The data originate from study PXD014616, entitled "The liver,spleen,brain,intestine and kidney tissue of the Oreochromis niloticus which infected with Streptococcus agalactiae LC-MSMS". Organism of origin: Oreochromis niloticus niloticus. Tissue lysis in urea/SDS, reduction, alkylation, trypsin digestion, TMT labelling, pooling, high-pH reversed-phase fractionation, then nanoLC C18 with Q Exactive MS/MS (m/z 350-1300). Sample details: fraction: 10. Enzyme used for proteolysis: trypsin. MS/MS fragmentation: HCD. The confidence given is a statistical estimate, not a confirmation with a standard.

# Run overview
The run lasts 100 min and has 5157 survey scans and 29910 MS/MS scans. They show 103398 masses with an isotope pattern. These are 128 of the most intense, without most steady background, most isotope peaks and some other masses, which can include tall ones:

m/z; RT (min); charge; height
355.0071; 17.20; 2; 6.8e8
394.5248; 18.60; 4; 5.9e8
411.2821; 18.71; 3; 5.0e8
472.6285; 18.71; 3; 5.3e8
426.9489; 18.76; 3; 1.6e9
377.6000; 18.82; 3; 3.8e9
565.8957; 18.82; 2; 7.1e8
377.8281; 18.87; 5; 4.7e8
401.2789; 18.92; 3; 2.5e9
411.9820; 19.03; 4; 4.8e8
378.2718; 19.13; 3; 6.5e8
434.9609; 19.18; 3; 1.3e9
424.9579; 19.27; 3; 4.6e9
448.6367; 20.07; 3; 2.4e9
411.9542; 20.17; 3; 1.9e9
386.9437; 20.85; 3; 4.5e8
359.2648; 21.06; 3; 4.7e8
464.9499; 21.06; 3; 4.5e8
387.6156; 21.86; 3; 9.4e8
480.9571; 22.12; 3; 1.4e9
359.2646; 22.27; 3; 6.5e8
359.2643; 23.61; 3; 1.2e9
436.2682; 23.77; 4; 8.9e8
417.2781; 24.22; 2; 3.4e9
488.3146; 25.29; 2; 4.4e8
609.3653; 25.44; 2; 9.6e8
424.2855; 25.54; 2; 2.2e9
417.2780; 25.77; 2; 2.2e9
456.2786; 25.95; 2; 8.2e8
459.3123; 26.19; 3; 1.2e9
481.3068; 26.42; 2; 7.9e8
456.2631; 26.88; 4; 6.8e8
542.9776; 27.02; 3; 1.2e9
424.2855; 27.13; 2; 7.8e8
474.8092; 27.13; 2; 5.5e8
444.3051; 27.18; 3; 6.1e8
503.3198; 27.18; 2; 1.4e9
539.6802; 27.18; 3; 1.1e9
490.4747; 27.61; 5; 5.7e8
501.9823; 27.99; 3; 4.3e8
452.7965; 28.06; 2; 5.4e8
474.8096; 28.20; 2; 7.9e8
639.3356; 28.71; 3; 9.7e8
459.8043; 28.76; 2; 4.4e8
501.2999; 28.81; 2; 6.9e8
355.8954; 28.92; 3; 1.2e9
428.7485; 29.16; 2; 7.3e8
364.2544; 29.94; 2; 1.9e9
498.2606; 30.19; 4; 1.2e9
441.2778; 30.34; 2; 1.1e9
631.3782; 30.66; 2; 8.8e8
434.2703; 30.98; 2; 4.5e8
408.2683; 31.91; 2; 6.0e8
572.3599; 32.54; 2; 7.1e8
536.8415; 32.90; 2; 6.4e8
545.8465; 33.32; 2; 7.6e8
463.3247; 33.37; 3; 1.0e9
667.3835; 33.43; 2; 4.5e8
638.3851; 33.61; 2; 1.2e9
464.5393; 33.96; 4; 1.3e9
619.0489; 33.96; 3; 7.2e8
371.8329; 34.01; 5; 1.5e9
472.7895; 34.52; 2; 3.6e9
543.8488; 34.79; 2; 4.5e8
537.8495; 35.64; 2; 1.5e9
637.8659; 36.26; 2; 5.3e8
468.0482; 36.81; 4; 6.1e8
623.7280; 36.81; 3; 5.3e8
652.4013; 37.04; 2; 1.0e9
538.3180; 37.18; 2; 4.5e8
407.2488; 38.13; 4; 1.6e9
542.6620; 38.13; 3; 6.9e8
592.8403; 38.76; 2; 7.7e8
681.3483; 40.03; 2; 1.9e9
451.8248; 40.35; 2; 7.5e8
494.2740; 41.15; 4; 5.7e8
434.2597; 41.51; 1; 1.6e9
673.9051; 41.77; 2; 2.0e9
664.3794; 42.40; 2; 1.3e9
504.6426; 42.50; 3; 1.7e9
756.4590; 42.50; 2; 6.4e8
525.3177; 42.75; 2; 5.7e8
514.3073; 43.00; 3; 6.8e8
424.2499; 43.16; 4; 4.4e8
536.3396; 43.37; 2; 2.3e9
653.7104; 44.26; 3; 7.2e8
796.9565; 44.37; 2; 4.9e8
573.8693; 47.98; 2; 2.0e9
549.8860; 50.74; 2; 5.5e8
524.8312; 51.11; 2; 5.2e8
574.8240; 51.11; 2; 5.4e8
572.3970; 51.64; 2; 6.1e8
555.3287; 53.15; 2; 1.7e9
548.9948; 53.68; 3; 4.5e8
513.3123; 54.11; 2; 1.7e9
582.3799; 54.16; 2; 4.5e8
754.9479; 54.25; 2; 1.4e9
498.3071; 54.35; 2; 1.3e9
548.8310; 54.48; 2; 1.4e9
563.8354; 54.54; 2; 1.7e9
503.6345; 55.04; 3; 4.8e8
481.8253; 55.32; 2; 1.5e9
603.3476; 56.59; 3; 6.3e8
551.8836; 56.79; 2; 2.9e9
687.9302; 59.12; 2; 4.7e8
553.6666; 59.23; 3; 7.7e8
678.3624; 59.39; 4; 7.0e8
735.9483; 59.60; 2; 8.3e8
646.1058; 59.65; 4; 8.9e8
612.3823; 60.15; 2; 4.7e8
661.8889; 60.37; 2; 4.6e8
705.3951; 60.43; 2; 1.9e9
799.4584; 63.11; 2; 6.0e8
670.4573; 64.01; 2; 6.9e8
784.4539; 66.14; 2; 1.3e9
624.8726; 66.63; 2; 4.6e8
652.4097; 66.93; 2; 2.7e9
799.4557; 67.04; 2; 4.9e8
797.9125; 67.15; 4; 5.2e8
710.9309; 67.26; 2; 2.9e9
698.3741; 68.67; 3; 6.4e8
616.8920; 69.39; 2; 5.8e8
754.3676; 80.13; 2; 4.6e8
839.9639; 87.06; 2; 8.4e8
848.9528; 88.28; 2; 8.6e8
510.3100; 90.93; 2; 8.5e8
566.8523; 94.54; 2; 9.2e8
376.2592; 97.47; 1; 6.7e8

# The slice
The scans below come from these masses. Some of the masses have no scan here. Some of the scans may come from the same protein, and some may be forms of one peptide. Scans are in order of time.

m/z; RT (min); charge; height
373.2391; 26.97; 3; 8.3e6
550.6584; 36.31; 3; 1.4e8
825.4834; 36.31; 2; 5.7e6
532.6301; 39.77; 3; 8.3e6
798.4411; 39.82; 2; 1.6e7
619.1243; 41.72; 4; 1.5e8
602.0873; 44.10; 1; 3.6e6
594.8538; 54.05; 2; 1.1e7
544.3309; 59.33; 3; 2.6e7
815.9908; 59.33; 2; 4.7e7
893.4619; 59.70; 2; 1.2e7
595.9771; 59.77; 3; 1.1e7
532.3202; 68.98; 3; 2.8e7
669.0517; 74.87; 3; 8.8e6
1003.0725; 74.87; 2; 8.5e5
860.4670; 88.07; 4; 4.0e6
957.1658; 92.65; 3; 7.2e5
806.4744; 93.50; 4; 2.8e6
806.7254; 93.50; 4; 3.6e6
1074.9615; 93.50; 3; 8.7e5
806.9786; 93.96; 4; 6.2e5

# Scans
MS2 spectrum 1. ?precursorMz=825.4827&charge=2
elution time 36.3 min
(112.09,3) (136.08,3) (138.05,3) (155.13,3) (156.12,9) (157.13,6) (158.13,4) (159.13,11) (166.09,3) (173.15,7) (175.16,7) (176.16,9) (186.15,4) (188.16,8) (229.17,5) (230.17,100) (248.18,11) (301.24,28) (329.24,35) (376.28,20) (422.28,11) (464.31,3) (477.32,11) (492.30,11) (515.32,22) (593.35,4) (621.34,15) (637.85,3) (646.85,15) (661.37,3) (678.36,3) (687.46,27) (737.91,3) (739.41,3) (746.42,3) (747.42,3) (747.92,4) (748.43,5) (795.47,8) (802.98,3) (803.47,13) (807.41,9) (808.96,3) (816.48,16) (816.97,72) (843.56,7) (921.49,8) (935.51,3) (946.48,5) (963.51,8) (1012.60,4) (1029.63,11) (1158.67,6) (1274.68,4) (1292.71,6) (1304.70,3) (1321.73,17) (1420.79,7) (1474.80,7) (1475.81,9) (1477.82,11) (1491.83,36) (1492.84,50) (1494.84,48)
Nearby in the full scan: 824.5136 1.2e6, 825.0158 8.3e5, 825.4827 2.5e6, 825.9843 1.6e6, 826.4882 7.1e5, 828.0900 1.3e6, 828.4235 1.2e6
Candidate: [+229.1629]-VYEGERPLTK[+229.1629]
Confidence in the match: 99%
Protein: Endoplasmic reticulum chaperone BIP (HSPA5, A0A669F4T0)
Assigned peaks: cleaved tag = 230.17, precursor-NH3^2 = 816.97, b1 = 329.24, a1 = 301.24, y4 = 687.46, y7^2 = 515.32, y1 = 376.28, y9 = 1321.73, precursor-H2O^2 = 816.48, b3 = 621.34, y5^2 = 422.28, b2 = 492.30, y2 = 477.32, y7 = 1029.63, b5 = 807.41, b6 = 963.51, y5 = 843.56, y8 = 1158.67, b6-NH3 = 946.48, b9 = 1274.68, y7-NH3 = 1012.60, a3 = 593.35, a2 = 464.31, b4 = 678.36, y9-NH3 = 1304.70, imm. R-NH3 = 112.09, a6 = 935.51, y9^2 = 661.37, imm. Y = 136.08, b9^2 = 637.85

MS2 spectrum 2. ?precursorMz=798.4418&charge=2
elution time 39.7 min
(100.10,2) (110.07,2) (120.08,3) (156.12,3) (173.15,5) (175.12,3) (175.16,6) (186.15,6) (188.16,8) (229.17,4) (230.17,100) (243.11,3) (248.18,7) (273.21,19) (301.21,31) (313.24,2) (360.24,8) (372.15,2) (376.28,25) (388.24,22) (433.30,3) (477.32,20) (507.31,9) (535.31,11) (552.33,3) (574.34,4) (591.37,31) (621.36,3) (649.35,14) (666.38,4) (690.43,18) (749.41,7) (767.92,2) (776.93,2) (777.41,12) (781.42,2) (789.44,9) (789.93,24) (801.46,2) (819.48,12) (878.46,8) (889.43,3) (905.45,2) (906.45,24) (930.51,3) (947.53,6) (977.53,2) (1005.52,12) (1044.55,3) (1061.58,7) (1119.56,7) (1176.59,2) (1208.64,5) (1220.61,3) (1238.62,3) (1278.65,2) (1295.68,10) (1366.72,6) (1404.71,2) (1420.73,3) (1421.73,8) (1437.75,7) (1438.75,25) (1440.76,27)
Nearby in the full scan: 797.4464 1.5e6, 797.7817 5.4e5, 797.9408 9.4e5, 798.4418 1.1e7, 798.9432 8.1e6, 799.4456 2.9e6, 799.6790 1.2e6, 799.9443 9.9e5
Candidate: [+229.1629]-ASFNQEVNTK[+229.1629]
Confidence in the match: 99%
Protein: Flotillin (FLOT2, A0A669EI45)
Assigned peaks: cleaved tag = 230.17, b1 = 301.21, y3 = 591.37, y1 = 376.28, precursor-NH3^2 = 789.93, b6 = 906.45, b2 = 388.24, y2 = 477.32, a1 = 273.21, y4 = 690.43, b4 = 649.35, b5 = 777.41, b7 = 1005.52, y5 = 819.48, b3 = 535.31, y9 = 1295.68, a3 = 507.31, precursor-H2O^2 = 789.44, a2 = 360.24, a6 = 878.46, b8 = 1119.56, a5 = 749.41, y7 = 1061.58, y6 = 947.53, y8 = 1208.64, y3-NH3 = 574.34, a4 = 621.36, b9 = 1220.61, imm. F = 120.08, y7-NH3 = 1044.55, b6-NH3 = 889.43, y6-NH3 = 930.51, internal NQ = 243.11, a7 = 977.53, y5-H2O = 801.46, internal NQE = 372.15, y9-NH3 = 1278.65

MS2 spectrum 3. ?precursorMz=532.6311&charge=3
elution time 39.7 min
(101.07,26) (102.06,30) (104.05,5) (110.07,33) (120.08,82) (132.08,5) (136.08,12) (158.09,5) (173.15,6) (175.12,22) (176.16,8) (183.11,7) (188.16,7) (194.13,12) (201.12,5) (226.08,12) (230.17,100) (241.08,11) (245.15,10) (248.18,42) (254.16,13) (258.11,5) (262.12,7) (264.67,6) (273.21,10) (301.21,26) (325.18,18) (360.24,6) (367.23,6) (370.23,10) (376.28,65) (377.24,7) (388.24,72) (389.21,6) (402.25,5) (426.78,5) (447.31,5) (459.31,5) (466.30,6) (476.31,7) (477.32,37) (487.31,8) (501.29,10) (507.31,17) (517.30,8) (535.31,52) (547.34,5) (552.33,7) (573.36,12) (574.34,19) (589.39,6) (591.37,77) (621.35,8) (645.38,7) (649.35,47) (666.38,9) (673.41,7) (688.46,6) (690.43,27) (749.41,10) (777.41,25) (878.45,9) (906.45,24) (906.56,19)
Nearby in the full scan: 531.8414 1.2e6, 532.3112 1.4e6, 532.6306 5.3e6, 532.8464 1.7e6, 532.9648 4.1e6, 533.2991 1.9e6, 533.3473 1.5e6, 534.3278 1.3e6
Same neutral mass as scan 2, at another charge and at about the same time. Recurring here: scan 2's b3, b4, b5, b6, y1, y2, y3 and y4.
Candidate: [+229.1629]-ASFNQEVNTK[+229.1629]
Confidence in the match: 99%
Protein: Flotillin (FLOT2, A0A669EI45)
Assigned peaks: cleaved tag = 230.17, imm. F = 120.08, y3 = 591.37, b2 = 388.24, y1 = 376.28, b3 = 535.31, b4 = 649.35, y2 = 477.32, imm. E = 102.06, y4 = 690.43, imm. Q = 101.07, b1 = 301.21, b5 = 777.41, b6 = 906.45, y3-NH3 = 574.34, a3 = 507.31, y3-H2O = 573.36, a5 = 749.41, a1 = 273.21, b2-H2O = 370.23, a6 = 878.45, b3-H2O = 517.30, a4 = 621.35, internal FN = 262.12, y4-NH3 = 673.41, a2 = 360.24, internal QE = 258.11, y2-H2O = 459.31

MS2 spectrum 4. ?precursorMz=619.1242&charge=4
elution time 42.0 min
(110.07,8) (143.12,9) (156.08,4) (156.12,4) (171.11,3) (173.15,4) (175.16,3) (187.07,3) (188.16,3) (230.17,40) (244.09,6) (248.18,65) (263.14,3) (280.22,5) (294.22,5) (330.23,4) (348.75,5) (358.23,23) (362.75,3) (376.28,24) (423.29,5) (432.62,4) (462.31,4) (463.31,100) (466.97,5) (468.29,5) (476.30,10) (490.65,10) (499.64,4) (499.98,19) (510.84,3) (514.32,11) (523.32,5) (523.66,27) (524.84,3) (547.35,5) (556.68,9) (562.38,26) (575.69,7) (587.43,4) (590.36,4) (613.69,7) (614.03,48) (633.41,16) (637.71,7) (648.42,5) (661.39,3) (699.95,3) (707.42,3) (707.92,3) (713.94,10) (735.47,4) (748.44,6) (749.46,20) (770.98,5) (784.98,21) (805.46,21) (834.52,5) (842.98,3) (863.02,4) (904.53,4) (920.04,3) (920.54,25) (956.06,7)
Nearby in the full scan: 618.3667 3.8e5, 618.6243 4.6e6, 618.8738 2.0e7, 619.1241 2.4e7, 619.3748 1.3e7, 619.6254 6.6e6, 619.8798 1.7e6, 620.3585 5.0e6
Candidate: unidentified

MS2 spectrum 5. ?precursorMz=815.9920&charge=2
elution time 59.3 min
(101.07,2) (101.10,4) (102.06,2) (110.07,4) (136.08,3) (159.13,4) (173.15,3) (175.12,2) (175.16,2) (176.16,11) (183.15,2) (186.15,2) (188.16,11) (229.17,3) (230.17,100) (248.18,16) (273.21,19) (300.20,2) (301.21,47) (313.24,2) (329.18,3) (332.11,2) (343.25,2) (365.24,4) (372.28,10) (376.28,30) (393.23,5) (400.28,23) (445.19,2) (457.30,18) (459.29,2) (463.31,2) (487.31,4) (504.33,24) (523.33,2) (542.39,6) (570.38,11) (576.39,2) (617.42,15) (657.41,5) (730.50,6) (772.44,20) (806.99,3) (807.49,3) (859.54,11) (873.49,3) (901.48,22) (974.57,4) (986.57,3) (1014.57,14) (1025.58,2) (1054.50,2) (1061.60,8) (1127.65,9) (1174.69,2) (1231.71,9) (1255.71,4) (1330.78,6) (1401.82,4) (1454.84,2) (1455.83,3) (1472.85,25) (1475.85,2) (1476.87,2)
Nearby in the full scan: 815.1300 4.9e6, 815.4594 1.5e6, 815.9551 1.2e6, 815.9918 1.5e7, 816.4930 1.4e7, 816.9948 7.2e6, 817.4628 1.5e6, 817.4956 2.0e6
Candidate: [+229.1629]-AVGLSDEIIQK[+229.1629]
Confidence in the match: 99%
Protein: Fatty acid-binding protein, liver-type (FABP1, I3KDH3)
Assigned peaks: cleaved tag = 230.17, b1 = 301.21, y1 = 376.28, y2 = 504.33, b2 = 400.28, b7 = 901.48, b6 = 772.44, a1 = 273.21, b3 = 457.30, y3 = 617.42, b8 = 1014.57, b4 = 570.38, y5 = 859.54, a2 = 372.28, y9 = 1231.71, b9 = 1127.65, y7 = 1061.60, a4 = 542.39, y10 = 1330.78, y4 = 730.50, b5 = 657.41, y2-NH3 = 487.31, y6 = 974.57, b10 = 1255.71, a7 = 873.49, precursor-H2O^2 isotope = 807.49, precursor-H2O^2 = 806.99, a8 = 986.57, internal SDE = 332.11, imm. E = 102.06, y8 = 1174.69, imm. Q = 101.07, internal LSDE = 445.19

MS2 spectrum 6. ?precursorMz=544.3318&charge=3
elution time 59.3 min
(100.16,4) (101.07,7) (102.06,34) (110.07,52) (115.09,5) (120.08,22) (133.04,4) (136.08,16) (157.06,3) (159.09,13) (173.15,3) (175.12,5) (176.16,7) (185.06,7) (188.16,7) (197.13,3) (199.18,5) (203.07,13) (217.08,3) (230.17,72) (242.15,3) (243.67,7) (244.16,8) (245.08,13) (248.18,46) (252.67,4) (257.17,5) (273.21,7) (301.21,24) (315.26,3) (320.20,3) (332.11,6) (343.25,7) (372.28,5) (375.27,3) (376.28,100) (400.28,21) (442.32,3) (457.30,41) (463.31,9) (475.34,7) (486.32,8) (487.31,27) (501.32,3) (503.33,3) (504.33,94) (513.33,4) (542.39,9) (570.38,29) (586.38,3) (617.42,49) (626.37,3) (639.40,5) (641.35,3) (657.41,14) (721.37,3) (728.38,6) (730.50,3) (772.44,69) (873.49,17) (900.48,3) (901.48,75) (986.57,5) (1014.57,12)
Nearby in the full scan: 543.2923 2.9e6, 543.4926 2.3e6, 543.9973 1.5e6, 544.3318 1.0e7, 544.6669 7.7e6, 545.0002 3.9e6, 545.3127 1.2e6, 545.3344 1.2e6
Same neutral mass as scan 5, in a different charge state and at about the same time. Recurring here: that scan's b5, b6, b7, b8, y1, y2, y3 and y4.
Candidate: [+229.1629]-AVGLSDEIIQK[+229.1629]
Confidence in the match: 99%
Protein: Fatty acid-binding protein, liver-type (FABP1, I3KDH3)
Assigned peaks: y1 = 376.28, y2 = 504.33, b7 = 901.48, cleaved tag = 230.17, b6 = 772.44, y3 = 617.42, b3 = 457.30, imm. E = 102.06, b4 = 570.38, y2-NH3 = 487.31, b1 = 301.21, b2 = 400.28, a7 = 873.49, b5 = 657.41, internal DE = 245.08, internal SD = 203.07, b8 = 1014.57, a4 = 542.39, y2-H2O = 486.32, y2-NH3^2 = 244.16, a1 = 273.21, imm. Q = 101.07, internal SD-H2O = 185.06, internal SDE = 332.11, a2 = 372.28, b5-H2O = 639.40, a8 = 986.57, y2^2 = 252.67, y4 = 730.50, internal IQ = 242.15, internal DE-CO = 217.08

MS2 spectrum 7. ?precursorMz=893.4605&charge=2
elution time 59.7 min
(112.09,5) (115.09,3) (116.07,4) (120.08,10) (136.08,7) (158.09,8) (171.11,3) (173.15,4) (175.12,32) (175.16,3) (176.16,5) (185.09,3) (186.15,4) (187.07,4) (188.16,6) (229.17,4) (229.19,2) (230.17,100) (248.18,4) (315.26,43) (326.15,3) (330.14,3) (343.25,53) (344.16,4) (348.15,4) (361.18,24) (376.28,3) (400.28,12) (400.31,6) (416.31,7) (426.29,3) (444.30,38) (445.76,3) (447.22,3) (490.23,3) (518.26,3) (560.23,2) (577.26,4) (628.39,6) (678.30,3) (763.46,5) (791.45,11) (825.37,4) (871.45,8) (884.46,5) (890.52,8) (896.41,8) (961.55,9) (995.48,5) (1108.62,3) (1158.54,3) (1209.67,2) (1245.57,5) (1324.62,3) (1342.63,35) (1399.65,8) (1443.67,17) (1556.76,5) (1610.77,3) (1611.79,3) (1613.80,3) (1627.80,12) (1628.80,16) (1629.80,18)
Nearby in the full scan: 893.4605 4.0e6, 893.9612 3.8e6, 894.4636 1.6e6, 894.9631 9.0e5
Candidate: [+229.1629]-ITPSYVAFTSEGER
Confidence in the match: 99%
Protein: Endoplasmic reticulum chaperone BIP (HSPA5, A0A669F4T0)
Assigned peaks: cleaved tag = 230.17, b1 = 343.25, a1 = 315.26, b2 = 444.30, y12 = 1342.63, y1 = 175.12, y3 = 361.18, y13 = 1443.67, b5 = 791.45, imm. F = 120.08, b7 = 961.55, y8 = 896.41, b6 = 890.52, y1-NH3 = 158.09, imm. Y = 136.08, a2 = 416.31, b4 = 628.39, a5 = 763.46, imm. R-NH3 = 112.09, y9 = 995.48, precursor-H2O^2 = 884.46, y11 = 1245.57, y3-NH3 = 344.16, internal PSY = 348.15, y7 = 825.37, y5 = 577.26, internal EG = 187.07, b2-H2O = 426.29, y10 = 1158.54, internal PSYV = 447.22, y6 = 678.30, y12-H2O = 1324.62, b8 = 1108.62, internal PS = 185.09, internal VA = 171.11, internal PSYVA = 518.26, y4 = 490.23, internal PSY-H2O = 330.14, b9 = 1209.67, y5-NH3 = 560.23

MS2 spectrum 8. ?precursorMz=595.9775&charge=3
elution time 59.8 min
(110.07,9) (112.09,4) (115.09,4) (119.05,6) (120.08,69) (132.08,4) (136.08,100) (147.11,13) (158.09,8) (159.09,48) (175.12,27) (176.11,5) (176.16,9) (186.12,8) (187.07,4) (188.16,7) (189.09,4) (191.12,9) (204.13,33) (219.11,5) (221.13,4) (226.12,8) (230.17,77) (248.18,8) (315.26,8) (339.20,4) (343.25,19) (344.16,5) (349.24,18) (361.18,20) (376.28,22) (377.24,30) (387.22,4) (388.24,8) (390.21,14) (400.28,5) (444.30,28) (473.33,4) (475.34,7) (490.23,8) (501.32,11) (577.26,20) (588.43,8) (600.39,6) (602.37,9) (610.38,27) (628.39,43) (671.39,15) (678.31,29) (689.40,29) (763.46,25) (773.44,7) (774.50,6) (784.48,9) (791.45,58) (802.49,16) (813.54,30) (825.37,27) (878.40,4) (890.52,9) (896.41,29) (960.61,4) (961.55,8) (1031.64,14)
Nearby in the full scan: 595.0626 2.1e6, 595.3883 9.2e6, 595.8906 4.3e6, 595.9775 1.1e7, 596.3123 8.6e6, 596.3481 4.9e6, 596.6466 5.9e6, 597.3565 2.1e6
The same neutral mass as scan 7, at another charge and at about the same time. Shared peaks include that scan's b7, y1, y3, y4, y5, y6, y7 and y8.
Candidate: [+229.1629]-ITPSYVAFTSEGER
Confidence in the match: 99%
Protein: Endoplasmic reticulum chaperone BIP (HSPA5, A0A669F4T0)
Assigned peaks: imm. Y = 136.08, cleaved tag = 230.17, imm. F = 120.08, b5 = 791.45, b4 = 628.39, y8 = 896.41, y6 = 678.31, b2 = 444.30, y7 = 825.37, y1 = 175.12, b4-H2O = 610.38, a5 = 763.46, y5 = 577.26, y3 = 361.18, b1 = 343.25, internal AF-CO = 191.12, b6 = 890.52, y1-NH3 = 158.09, b7 = 961.55, y4 = 490.23, a1 = 315.26, b5-H2O = 773.44, a4 = 600.39, internal AF = 219.11, y3-NH3 = 344.16, y8-H2O = 878.40, imm. R-NH3 = 112.09, internal TS = 189.09, internal EG = 187.07

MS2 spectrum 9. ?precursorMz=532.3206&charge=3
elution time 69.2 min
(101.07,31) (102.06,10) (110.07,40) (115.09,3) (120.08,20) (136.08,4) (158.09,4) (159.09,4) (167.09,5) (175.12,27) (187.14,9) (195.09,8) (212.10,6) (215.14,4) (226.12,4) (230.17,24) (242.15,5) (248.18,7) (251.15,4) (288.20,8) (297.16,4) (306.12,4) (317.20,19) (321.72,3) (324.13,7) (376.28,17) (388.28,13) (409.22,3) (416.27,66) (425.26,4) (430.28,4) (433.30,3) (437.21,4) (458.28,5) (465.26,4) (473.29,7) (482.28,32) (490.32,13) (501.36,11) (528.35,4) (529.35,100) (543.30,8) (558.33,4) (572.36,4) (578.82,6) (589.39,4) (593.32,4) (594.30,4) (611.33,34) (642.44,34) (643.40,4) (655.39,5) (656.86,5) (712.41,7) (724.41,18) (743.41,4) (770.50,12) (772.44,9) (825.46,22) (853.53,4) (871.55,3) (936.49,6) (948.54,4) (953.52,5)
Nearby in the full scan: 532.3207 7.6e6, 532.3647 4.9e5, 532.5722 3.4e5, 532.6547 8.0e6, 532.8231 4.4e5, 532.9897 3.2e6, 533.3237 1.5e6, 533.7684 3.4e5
Candidate: [+229.1629]-SVILQTLEGHLR
Confidence in the match: 99%
Protein: Flotillin (FLOT2, A0A669EI45)
Assigned peaks: b3 = 529.35, b2 = 416.27, imm. H = 110.07, b4 = 642.44, y5 = 611.33, y4 = 482.28, imm. Q = 101.07, y1 = 175.12, cleaved tag = 230.17, y7 = 825.46, b1 = 317.20, y6 = 724.41, a2 = 388.28, b5 = 770.50, a3 = 501.36, imm. E = 102.06, internal TL-CO = 187.14, internal GH = 195.09, y2 = 288.20, internal EGH = 324.13, y8-NH3 = 936.49, y8 = 953.52, internal GH-CO = 167.09, internal LQ = 242.15, internal TL = 215.14, internal EGH-H2O = 306.12, b6-H2O = 853.53, y4-NH3 = 465.26, y5-H2O^2 = 297.16, y5-NH3 = 594.30, y1-NH3 = 158.09, internal LEGH = 437.21, y5-H2O = 593.32, y3 = 425.26, internal HL = 251.15, b6 = 871.55

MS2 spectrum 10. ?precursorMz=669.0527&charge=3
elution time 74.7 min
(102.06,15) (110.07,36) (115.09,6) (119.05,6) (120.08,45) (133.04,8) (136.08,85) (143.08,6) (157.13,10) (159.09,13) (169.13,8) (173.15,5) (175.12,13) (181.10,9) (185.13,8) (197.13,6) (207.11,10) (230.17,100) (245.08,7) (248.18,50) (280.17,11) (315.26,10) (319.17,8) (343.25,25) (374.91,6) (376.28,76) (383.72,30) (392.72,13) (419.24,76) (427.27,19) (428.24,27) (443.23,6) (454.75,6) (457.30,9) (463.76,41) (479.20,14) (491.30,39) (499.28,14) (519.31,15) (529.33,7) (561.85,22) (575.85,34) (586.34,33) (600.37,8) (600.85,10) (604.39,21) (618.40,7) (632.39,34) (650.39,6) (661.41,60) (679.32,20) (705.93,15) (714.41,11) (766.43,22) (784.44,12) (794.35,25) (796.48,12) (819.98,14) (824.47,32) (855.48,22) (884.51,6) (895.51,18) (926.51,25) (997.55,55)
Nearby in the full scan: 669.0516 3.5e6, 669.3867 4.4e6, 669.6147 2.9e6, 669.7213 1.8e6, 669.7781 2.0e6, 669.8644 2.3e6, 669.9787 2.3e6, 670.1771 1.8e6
Candidate: [+229.1629]-INEPTAAAIAYGLDK[+229.1629]
Confidence in the match: 80%
Other candidates: [+229.1629]-INEPTAAALAYGLDK[+229.1629] (20%)
Protein: Endoplasmic reticulum chaperone BIP (HSPA5, A0A669F4T0)
Assigned peaks, taking the likeliest candidate: cleaved tag = 230.17, imm. Y = 136.08, y1 = 376.28, y4 = 661.41, b8 = 997.55, y2 = 491.30, b3 = 586.34, y5 = 824.47, b7 = 926.51, b1 = 343.25, b5-H2O = 766.43, b6 = 855.48, y3 = 604.39, y6 = 895.51, imm. E = 102.06, b5 = 784.44, a1 = 315.26, b2 = 457.30

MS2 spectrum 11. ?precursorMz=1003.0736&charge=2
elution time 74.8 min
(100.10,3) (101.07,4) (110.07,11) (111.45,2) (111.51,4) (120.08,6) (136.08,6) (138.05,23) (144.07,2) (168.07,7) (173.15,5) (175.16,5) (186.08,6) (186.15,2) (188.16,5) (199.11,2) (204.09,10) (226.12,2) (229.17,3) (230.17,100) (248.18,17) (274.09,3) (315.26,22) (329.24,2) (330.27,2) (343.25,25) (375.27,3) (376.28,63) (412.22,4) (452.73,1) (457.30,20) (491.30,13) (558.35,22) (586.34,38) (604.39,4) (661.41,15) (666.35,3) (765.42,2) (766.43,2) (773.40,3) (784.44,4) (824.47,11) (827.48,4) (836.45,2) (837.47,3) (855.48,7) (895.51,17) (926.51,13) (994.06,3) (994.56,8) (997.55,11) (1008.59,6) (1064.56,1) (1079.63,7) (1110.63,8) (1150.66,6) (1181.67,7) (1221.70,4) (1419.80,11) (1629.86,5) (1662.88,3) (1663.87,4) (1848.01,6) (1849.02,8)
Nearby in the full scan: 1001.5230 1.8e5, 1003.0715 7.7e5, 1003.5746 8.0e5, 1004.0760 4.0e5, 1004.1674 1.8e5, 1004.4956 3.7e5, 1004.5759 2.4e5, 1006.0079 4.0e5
Candidate: [+229.1629]-INEPTAAAIAYGLDK[+229.1629]
Confidence in the match: 80%
Other candidates: [+229.1629]-INEPTAAALAYGLDK[+229.1629] (20%)
Protein: Endoplasmic reticulum chaperone BIP (HSPA5, A0A669F4T0)
Assigned peaks, taking the likeliest candidate: cleaved tag = 230.17, y1 = 376.28, b3 = 586.34, b1 = 343.25, a3 = 558.35, a1 = 315.26, b2 = 457.30, y6 = 895.51, y4 = 661.41, b7 = 926.51, y2 = 491.30, b8 = 997.55, y5 = 824.47, y12 = 1419.80, b9 = 1110.63, precursor-NH3^2 = 994.56, b6 = 855.48, b10 = 1181.67, y8 = 1079.63, imm. Y = 136.08, y7 = 1008.59, y9 = 1150.66, b14 = 1629.86, b5 = 784.44, internal PTAAA = 412.22, y14 isotope = 1663.87, a6 = 827.48, y3 = 604.39, y10 = 1221.70, precursor-H2O^2 = 994.06, b6-H2O = 837.47, y14 = 1662.88, internal PT = 199.11, b5-H2O = 766.43

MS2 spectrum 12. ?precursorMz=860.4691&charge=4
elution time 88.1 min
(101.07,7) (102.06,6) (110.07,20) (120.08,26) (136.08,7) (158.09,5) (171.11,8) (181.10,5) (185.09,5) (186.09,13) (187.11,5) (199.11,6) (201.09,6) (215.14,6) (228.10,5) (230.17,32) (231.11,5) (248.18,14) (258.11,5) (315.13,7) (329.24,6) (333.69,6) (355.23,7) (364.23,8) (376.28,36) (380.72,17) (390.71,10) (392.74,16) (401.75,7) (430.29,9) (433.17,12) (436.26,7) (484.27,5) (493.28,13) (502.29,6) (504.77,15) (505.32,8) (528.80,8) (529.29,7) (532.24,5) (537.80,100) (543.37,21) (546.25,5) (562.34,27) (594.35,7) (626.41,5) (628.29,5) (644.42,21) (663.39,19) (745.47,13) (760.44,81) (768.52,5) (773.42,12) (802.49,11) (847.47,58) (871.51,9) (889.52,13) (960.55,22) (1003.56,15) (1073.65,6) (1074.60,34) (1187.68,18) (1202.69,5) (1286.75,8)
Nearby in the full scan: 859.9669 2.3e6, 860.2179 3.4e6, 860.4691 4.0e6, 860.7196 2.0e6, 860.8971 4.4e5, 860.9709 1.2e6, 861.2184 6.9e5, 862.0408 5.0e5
Candidate: [+229.1629]-VTITTGSNAIVSN[+0.9840]FTIGQEAELLSPTGEK[+229.1629] selected as M+2
Confidence in the match: 45%
Other candidates: [+229.1629]-VTITTGSNAIVSNFTIGQEAELLSPTGEK[+229.1629] selected as M+3 (30%); [+229.1629]-VTITTGSNAIVSNFTIGQ[+0.9840]EAELLSPTGEK[+229.1629] selected as M+2 (10%)
Protein: Fatty acid-binding protein, liver-type (FABP1, I3KDH3)
Assigned peaks, taking the likeliest candidate: y5 = 760.44, y6 = 847.47, y1 = 376.28, b9 = 1074.60, cleaved tag = 230.17, y3 = 562.34, imm. F = 120.08, y7 = 960.55, b4 = 644.42, b3 = 543.37, y4 = 663.39, b10 = 1187.68, y5^2 = 380.72, b8 = 1003.56, internal NA = 186.09, b5 = 745.47, b7 = 889.52, b6 = 802.49, b2 = 430.29, b7-H2O = 871.51, y2 = 505.32, b11 = 1286.75, internal IG = 171.11, internal GQE = 315.13, imm. Q = 101.07, internal TI = 215.14, internal EA = 201.09, y8 = 1073.65, imm. E = 102.06, internal PT = 199.11, b1 = 329.24, y9 = 1202.69, internal SP = 185.09, internal PT-H2O = 181.10, internal VS = 187.11, b4-H2O = 626.41, internal NA-CO = 158.09, internal QE = 258.11

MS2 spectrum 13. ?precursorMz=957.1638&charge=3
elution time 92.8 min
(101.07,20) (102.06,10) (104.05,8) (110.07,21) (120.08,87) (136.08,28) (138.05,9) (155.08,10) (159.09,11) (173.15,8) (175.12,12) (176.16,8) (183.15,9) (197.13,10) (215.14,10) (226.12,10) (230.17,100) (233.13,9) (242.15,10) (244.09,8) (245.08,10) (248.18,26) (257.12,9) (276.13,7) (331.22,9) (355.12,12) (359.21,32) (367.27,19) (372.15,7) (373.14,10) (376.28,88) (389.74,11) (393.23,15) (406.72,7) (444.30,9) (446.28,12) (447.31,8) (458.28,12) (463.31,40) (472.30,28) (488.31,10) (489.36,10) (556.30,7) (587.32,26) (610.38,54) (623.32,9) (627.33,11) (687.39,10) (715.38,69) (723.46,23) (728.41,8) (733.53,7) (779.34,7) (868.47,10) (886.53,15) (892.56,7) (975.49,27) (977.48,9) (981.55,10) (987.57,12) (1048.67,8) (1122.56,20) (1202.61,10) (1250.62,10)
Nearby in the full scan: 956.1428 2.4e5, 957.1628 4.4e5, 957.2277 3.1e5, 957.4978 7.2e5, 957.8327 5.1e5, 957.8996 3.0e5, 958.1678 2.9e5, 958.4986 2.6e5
Candidate: [+229.1629]-EVEQPYFQQDEFLTYLFSK[+229.1629]
Confidence in the match: 99%
Protein: 1-phosphatidylinositol 4,5-bisphosphate phosphodiesterase gamma (PLCG1, I3KLJ3)
Assigned peaks: cleaved tag = 230.17, y1 = 376.28, imm. F = 120.08, b4 = 715.38, y3 = 610.38, y2 = 463.31, b1 = 359.21, imm. Y = 136.08, b6 = 975.49, b3 = 587.32, y4 = 723.46, imm. Q = 101.07, b7 = 1122.56, y5 = 886.53, y6 = 987.57, b2 = 458.28, y2-NH3 = 446.28, internal QDE-H2O = 355.12, a4 = 687.39, internal QDE = 373.14, b8 = 1250.62, internal LT-H2O = 197.13, internal LT = 215.14, imm. E = 102.06, internal QP = 226.12, internal DE = 245.08, a1 = 331.22, internal QQ = 257.12, internal QD = 244.09, internal FQ = 276.13, internal QQD = 372.15, internal PYFQQD = 779.34

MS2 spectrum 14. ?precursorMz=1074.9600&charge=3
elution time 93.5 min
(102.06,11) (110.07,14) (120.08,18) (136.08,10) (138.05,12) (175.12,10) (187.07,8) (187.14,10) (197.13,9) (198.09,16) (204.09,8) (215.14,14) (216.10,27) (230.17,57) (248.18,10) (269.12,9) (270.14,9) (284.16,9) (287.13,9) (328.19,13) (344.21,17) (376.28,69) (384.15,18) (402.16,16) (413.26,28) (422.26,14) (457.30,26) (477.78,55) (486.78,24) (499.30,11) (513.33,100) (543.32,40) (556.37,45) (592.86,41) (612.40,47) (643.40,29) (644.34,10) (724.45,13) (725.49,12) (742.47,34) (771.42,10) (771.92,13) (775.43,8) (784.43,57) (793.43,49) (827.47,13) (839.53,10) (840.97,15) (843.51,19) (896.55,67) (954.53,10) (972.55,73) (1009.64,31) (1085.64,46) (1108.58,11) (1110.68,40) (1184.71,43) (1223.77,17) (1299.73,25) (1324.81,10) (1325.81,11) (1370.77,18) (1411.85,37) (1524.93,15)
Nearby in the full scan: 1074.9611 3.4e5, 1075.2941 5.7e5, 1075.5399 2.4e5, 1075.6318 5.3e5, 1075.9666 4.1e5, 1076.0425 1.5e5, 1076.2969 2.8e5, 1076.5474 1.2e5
Candidate: [+229.1629]-NIVSVTELVDANTLISTLTIGNIVHK[+229.1629]
Confidence in the match: 99%
Protein: Fatty acid-binding protein, liver-type (FABP1, I3KDH3)
Assigned peaks: y2 = 513.33, b7 = 972.55, y1 = 376.28, y6 = 896.55, cleaved tag = 230.17, y3 = 612.40, b8 = 1085.64, b3 = 556.37, b9 = 1184.71, y8 = 1110.68, y11 = 1411.85, b5 = 742.47, y7 = 1009.64, b4 = 643.40, internal NT = 216.10, b2 = 457.30, b10 = 1299.73, b6 = 843.51, b11 = 1370.77, y9 = 1223.77, b1 = 344.21, internal NT-H2O = 198.09, internal DANT = 402.16, y12 = 1524.93, imm. H = 110.07, internal TL = 215.14, b5-H2O = 724.45, internal LVD = 328.19, imm. E = 102.06, y10 isotope = 1325.81, y5 = 839.53, y10 = 1324.81, internal TL-CO = 187.14, internal TL-H2O = 197.13, internal ANT = 287.13, internal ANT-H2O = 269.12, internal DA = 187.07

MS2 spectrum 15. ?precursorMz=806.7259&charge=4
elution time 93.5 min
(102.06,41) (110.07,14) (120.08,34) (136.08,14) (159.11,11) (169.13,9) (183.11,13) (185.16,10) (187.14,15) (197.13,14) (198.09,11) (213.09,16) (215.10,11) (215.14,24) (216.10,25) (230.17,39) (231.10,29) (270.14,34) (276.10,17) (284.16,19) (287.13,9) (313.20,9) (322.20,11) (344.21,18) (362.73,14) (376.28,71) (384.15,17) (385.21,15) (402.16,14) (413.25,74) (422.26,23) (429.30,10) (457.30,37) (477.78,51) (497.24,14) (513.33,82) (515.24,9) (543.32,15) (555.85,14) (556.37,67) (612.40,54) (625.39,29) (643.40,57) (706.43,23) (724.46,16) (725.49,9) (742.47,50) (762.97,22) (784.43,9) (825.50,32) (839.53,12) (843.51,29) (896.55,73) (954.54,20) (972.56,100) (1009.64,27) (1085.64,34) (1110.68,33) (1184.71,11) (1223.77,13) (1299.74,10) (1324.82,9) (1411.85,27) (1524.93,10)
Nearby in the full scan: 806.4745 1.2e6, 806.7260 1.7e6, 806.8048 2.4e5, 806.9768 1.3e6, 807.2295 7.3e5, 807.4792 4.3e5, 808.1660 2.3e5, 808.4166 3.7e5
Candidate: [+229.1629]-NIVSVTELVDANTLISTLTIGNIVHK[+229.1629] selected as M+1
Confidence in the match: 95%
Protein: Fatty acid-binding protein, liver-type (FABP1, I3KDH3)
Assigned peaks: b7 = 972.56, y2 = 513.33, y6 = 896.55, y1 = 376.28, b3 = 556.37, b4 = 643.40, y3 = 612.40, b5 = 742.47, imm. E = 102.06, cleaved tag = 230.17, b2 = 457.30, b8 = 1085.64, y8 = 1110.68, b6-H2O = 825.50, internal TE = 231.10, b4-H2O = 625.39, b6 = 843.51, y11 = 1411.85, y7 = 1009.64, internal NT = 216.10, internal TL = 215.14, y11^2 = 706.43, y12^2 = 762.97, b7-H2O = 954.54, b1 = 344.21, b5-H2O = 724.46, internal TE-H2O = 213.09, internal TL-CO = 187.14, y8^2 = 555.85, internal DANT = 402.16, internal TL-H2O = 197.13, imm. H = 110.07, y9 = 1223.77, y5 = 839.53, internal NT-H2O = 198.09, internal VD = 215.10, b9 = 1184.71, y12 = 1524.93, a2 = 429.30, b10 = 1299.74, y4 = 725.49, internal ANT = 287.13, y10 = 1324.82

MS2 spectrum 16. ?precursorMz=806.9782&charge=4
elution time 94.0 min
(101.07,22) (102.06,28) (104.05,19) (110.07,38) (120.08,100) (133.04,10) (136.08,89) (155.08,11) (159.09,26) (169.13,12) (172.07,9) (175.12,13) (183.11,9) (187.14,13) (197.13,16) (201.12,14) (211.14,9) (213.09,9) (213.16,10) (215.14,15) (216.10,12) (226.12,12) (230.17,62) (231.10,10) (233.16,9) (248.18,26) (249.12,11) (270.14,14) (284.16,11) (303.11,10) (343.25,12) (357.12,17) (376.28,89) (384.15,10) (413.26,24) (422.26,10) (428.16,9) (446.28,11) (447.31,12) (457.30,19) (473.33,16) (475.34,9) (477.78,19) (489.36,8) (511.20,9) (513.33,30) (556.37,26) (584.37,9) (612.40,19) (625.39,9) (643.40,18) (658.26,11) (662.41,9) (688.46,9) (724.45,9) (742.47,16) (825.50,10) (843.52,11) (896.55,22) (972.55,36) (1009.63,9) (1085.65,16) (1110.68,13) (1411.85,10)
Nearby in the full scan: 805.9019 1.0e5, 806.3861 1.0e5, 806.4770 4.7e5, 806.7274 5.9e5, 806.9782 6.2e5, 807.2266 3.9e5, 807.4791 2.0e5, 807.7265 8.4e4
Candidate: [+229.1629]-NIVSVTELVDANTLISTLTIGNIVHK[+229.1629] selected as M+2
Confidence in the match: 95%
Protein: Fatty acid-binding protein, liver-type (FABP1, I3KDH3)
Assigned peaks: y1 = 376.28, cleaved tag = 230.17, imm. H = 110.07, b7 = 972.55, y2 = 513.33, imm. E = 102.06, b3 = 556.37, y6 = 896.55, b2 = 457.30, y3 = 612.40, b4 = 643.40, b8 = 1085.65, b5 = 742.47, y8 = 1110.68, b6 = 843.52, y11 = 1411.85, b6-H2O = 825.50, y7 = 1009.63, b5-H2O = 724.45, b4-H2O = 625.39

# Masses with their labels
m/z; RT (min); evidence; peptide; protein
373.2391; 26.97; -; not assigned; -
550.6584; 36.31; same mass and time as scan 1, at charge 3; [+229.1629]-VYEGERPLTK[+229.1629]; HSPA5
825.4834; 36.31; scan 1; [+229.1629]-VYEGERPLTK[+229.1629]; HSPA5
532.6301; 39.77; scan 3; [+229.1629]-ASFNQEVNTK[+229.1629]; FLOT2
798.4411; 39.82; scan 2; [+229.1629]-ASFNQEVNTK[+229.1629]; FLOT2
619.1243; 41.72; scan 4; not assigned; -
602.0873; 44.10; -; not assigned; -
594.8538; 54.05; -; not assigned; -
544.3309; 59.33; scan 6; [+229.1629]-AVGLSDEIIQK[+229.1629]; FABP1
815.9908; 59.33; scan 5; [+229.1629]-AVGLSDEIIQK[+229.1629]; FABP1
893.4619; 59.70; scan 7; [+229.1629]-ITPSYVAFTSEGER; HSPA5
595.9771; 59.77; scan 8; [+229.1629]-ITPSYVAFTSEGER; HSPA5
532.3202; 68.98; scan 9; [+229.1629]-SVILQTLEGHLR; FLOT2
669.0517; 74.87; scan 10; [+229.1629]-INEPTAAAIAYGLDK[+229.1629] (I or L uncertain); HSPA5
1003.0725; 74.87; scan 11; [+229.1629]-INEPTAAAIAYGLDK[+229.1629] (I or L uncertain); HSPA5
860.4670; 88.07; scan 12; [+229.1629]-VTITTGSNAIVSN[+0.9840]FTIGQEAELLSPTGEK[+229.1629] selected as M+2 (uncertain); FABP1
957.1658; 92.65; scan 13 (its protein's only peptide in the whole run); [+229.1629]-EVEQPYFQQDEFLTYLFSK[+229.1629]; PLCG1 (rests on one peptide)
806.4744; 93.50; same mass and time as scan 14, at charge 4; [+229.1629]-NIVSVTELVDANTLISTLTIGNIVHK[+229.1629]; FABP1
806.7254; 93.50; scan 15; [+229.1629]-NIVSVTELVDANTLISTLTIGNIVHK[+229.1629] selected as M+1; FABP1
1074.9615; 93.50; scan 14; [+229.1629]-NIVSVTELVDANTLISTLTIGNIVHK[+229.1629]; FABP1
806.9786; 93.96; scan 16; [+229.1629]-NIVSVTELVDANTLISTLTIGNIVHK[+229.1629] selected as M+2; FABP1

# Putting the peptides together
- Scans 1, 7, 8, 10 and 11: 3 peptides of Endoplasmic reticulum chaperone BIP (HSPA5, A0A669F4T0). These scans cover residues 60-73, 198-212 and 464-473 of its 653 residues.
- Scans 2, 3 and 9: 2 peptides of Flotillin (FLOT2, A0A669EI45). These scans cover residues 136-147 and 259-268 of its 489 residues.
- Scans 5, 6, 12, 14, 15 and 16: 3 peptides of Fatty acid-binding protein, liver-type (FABP1, I3KDH3). These scans cover residues 21-31, 50-78 and 96-121 of its 127 residues.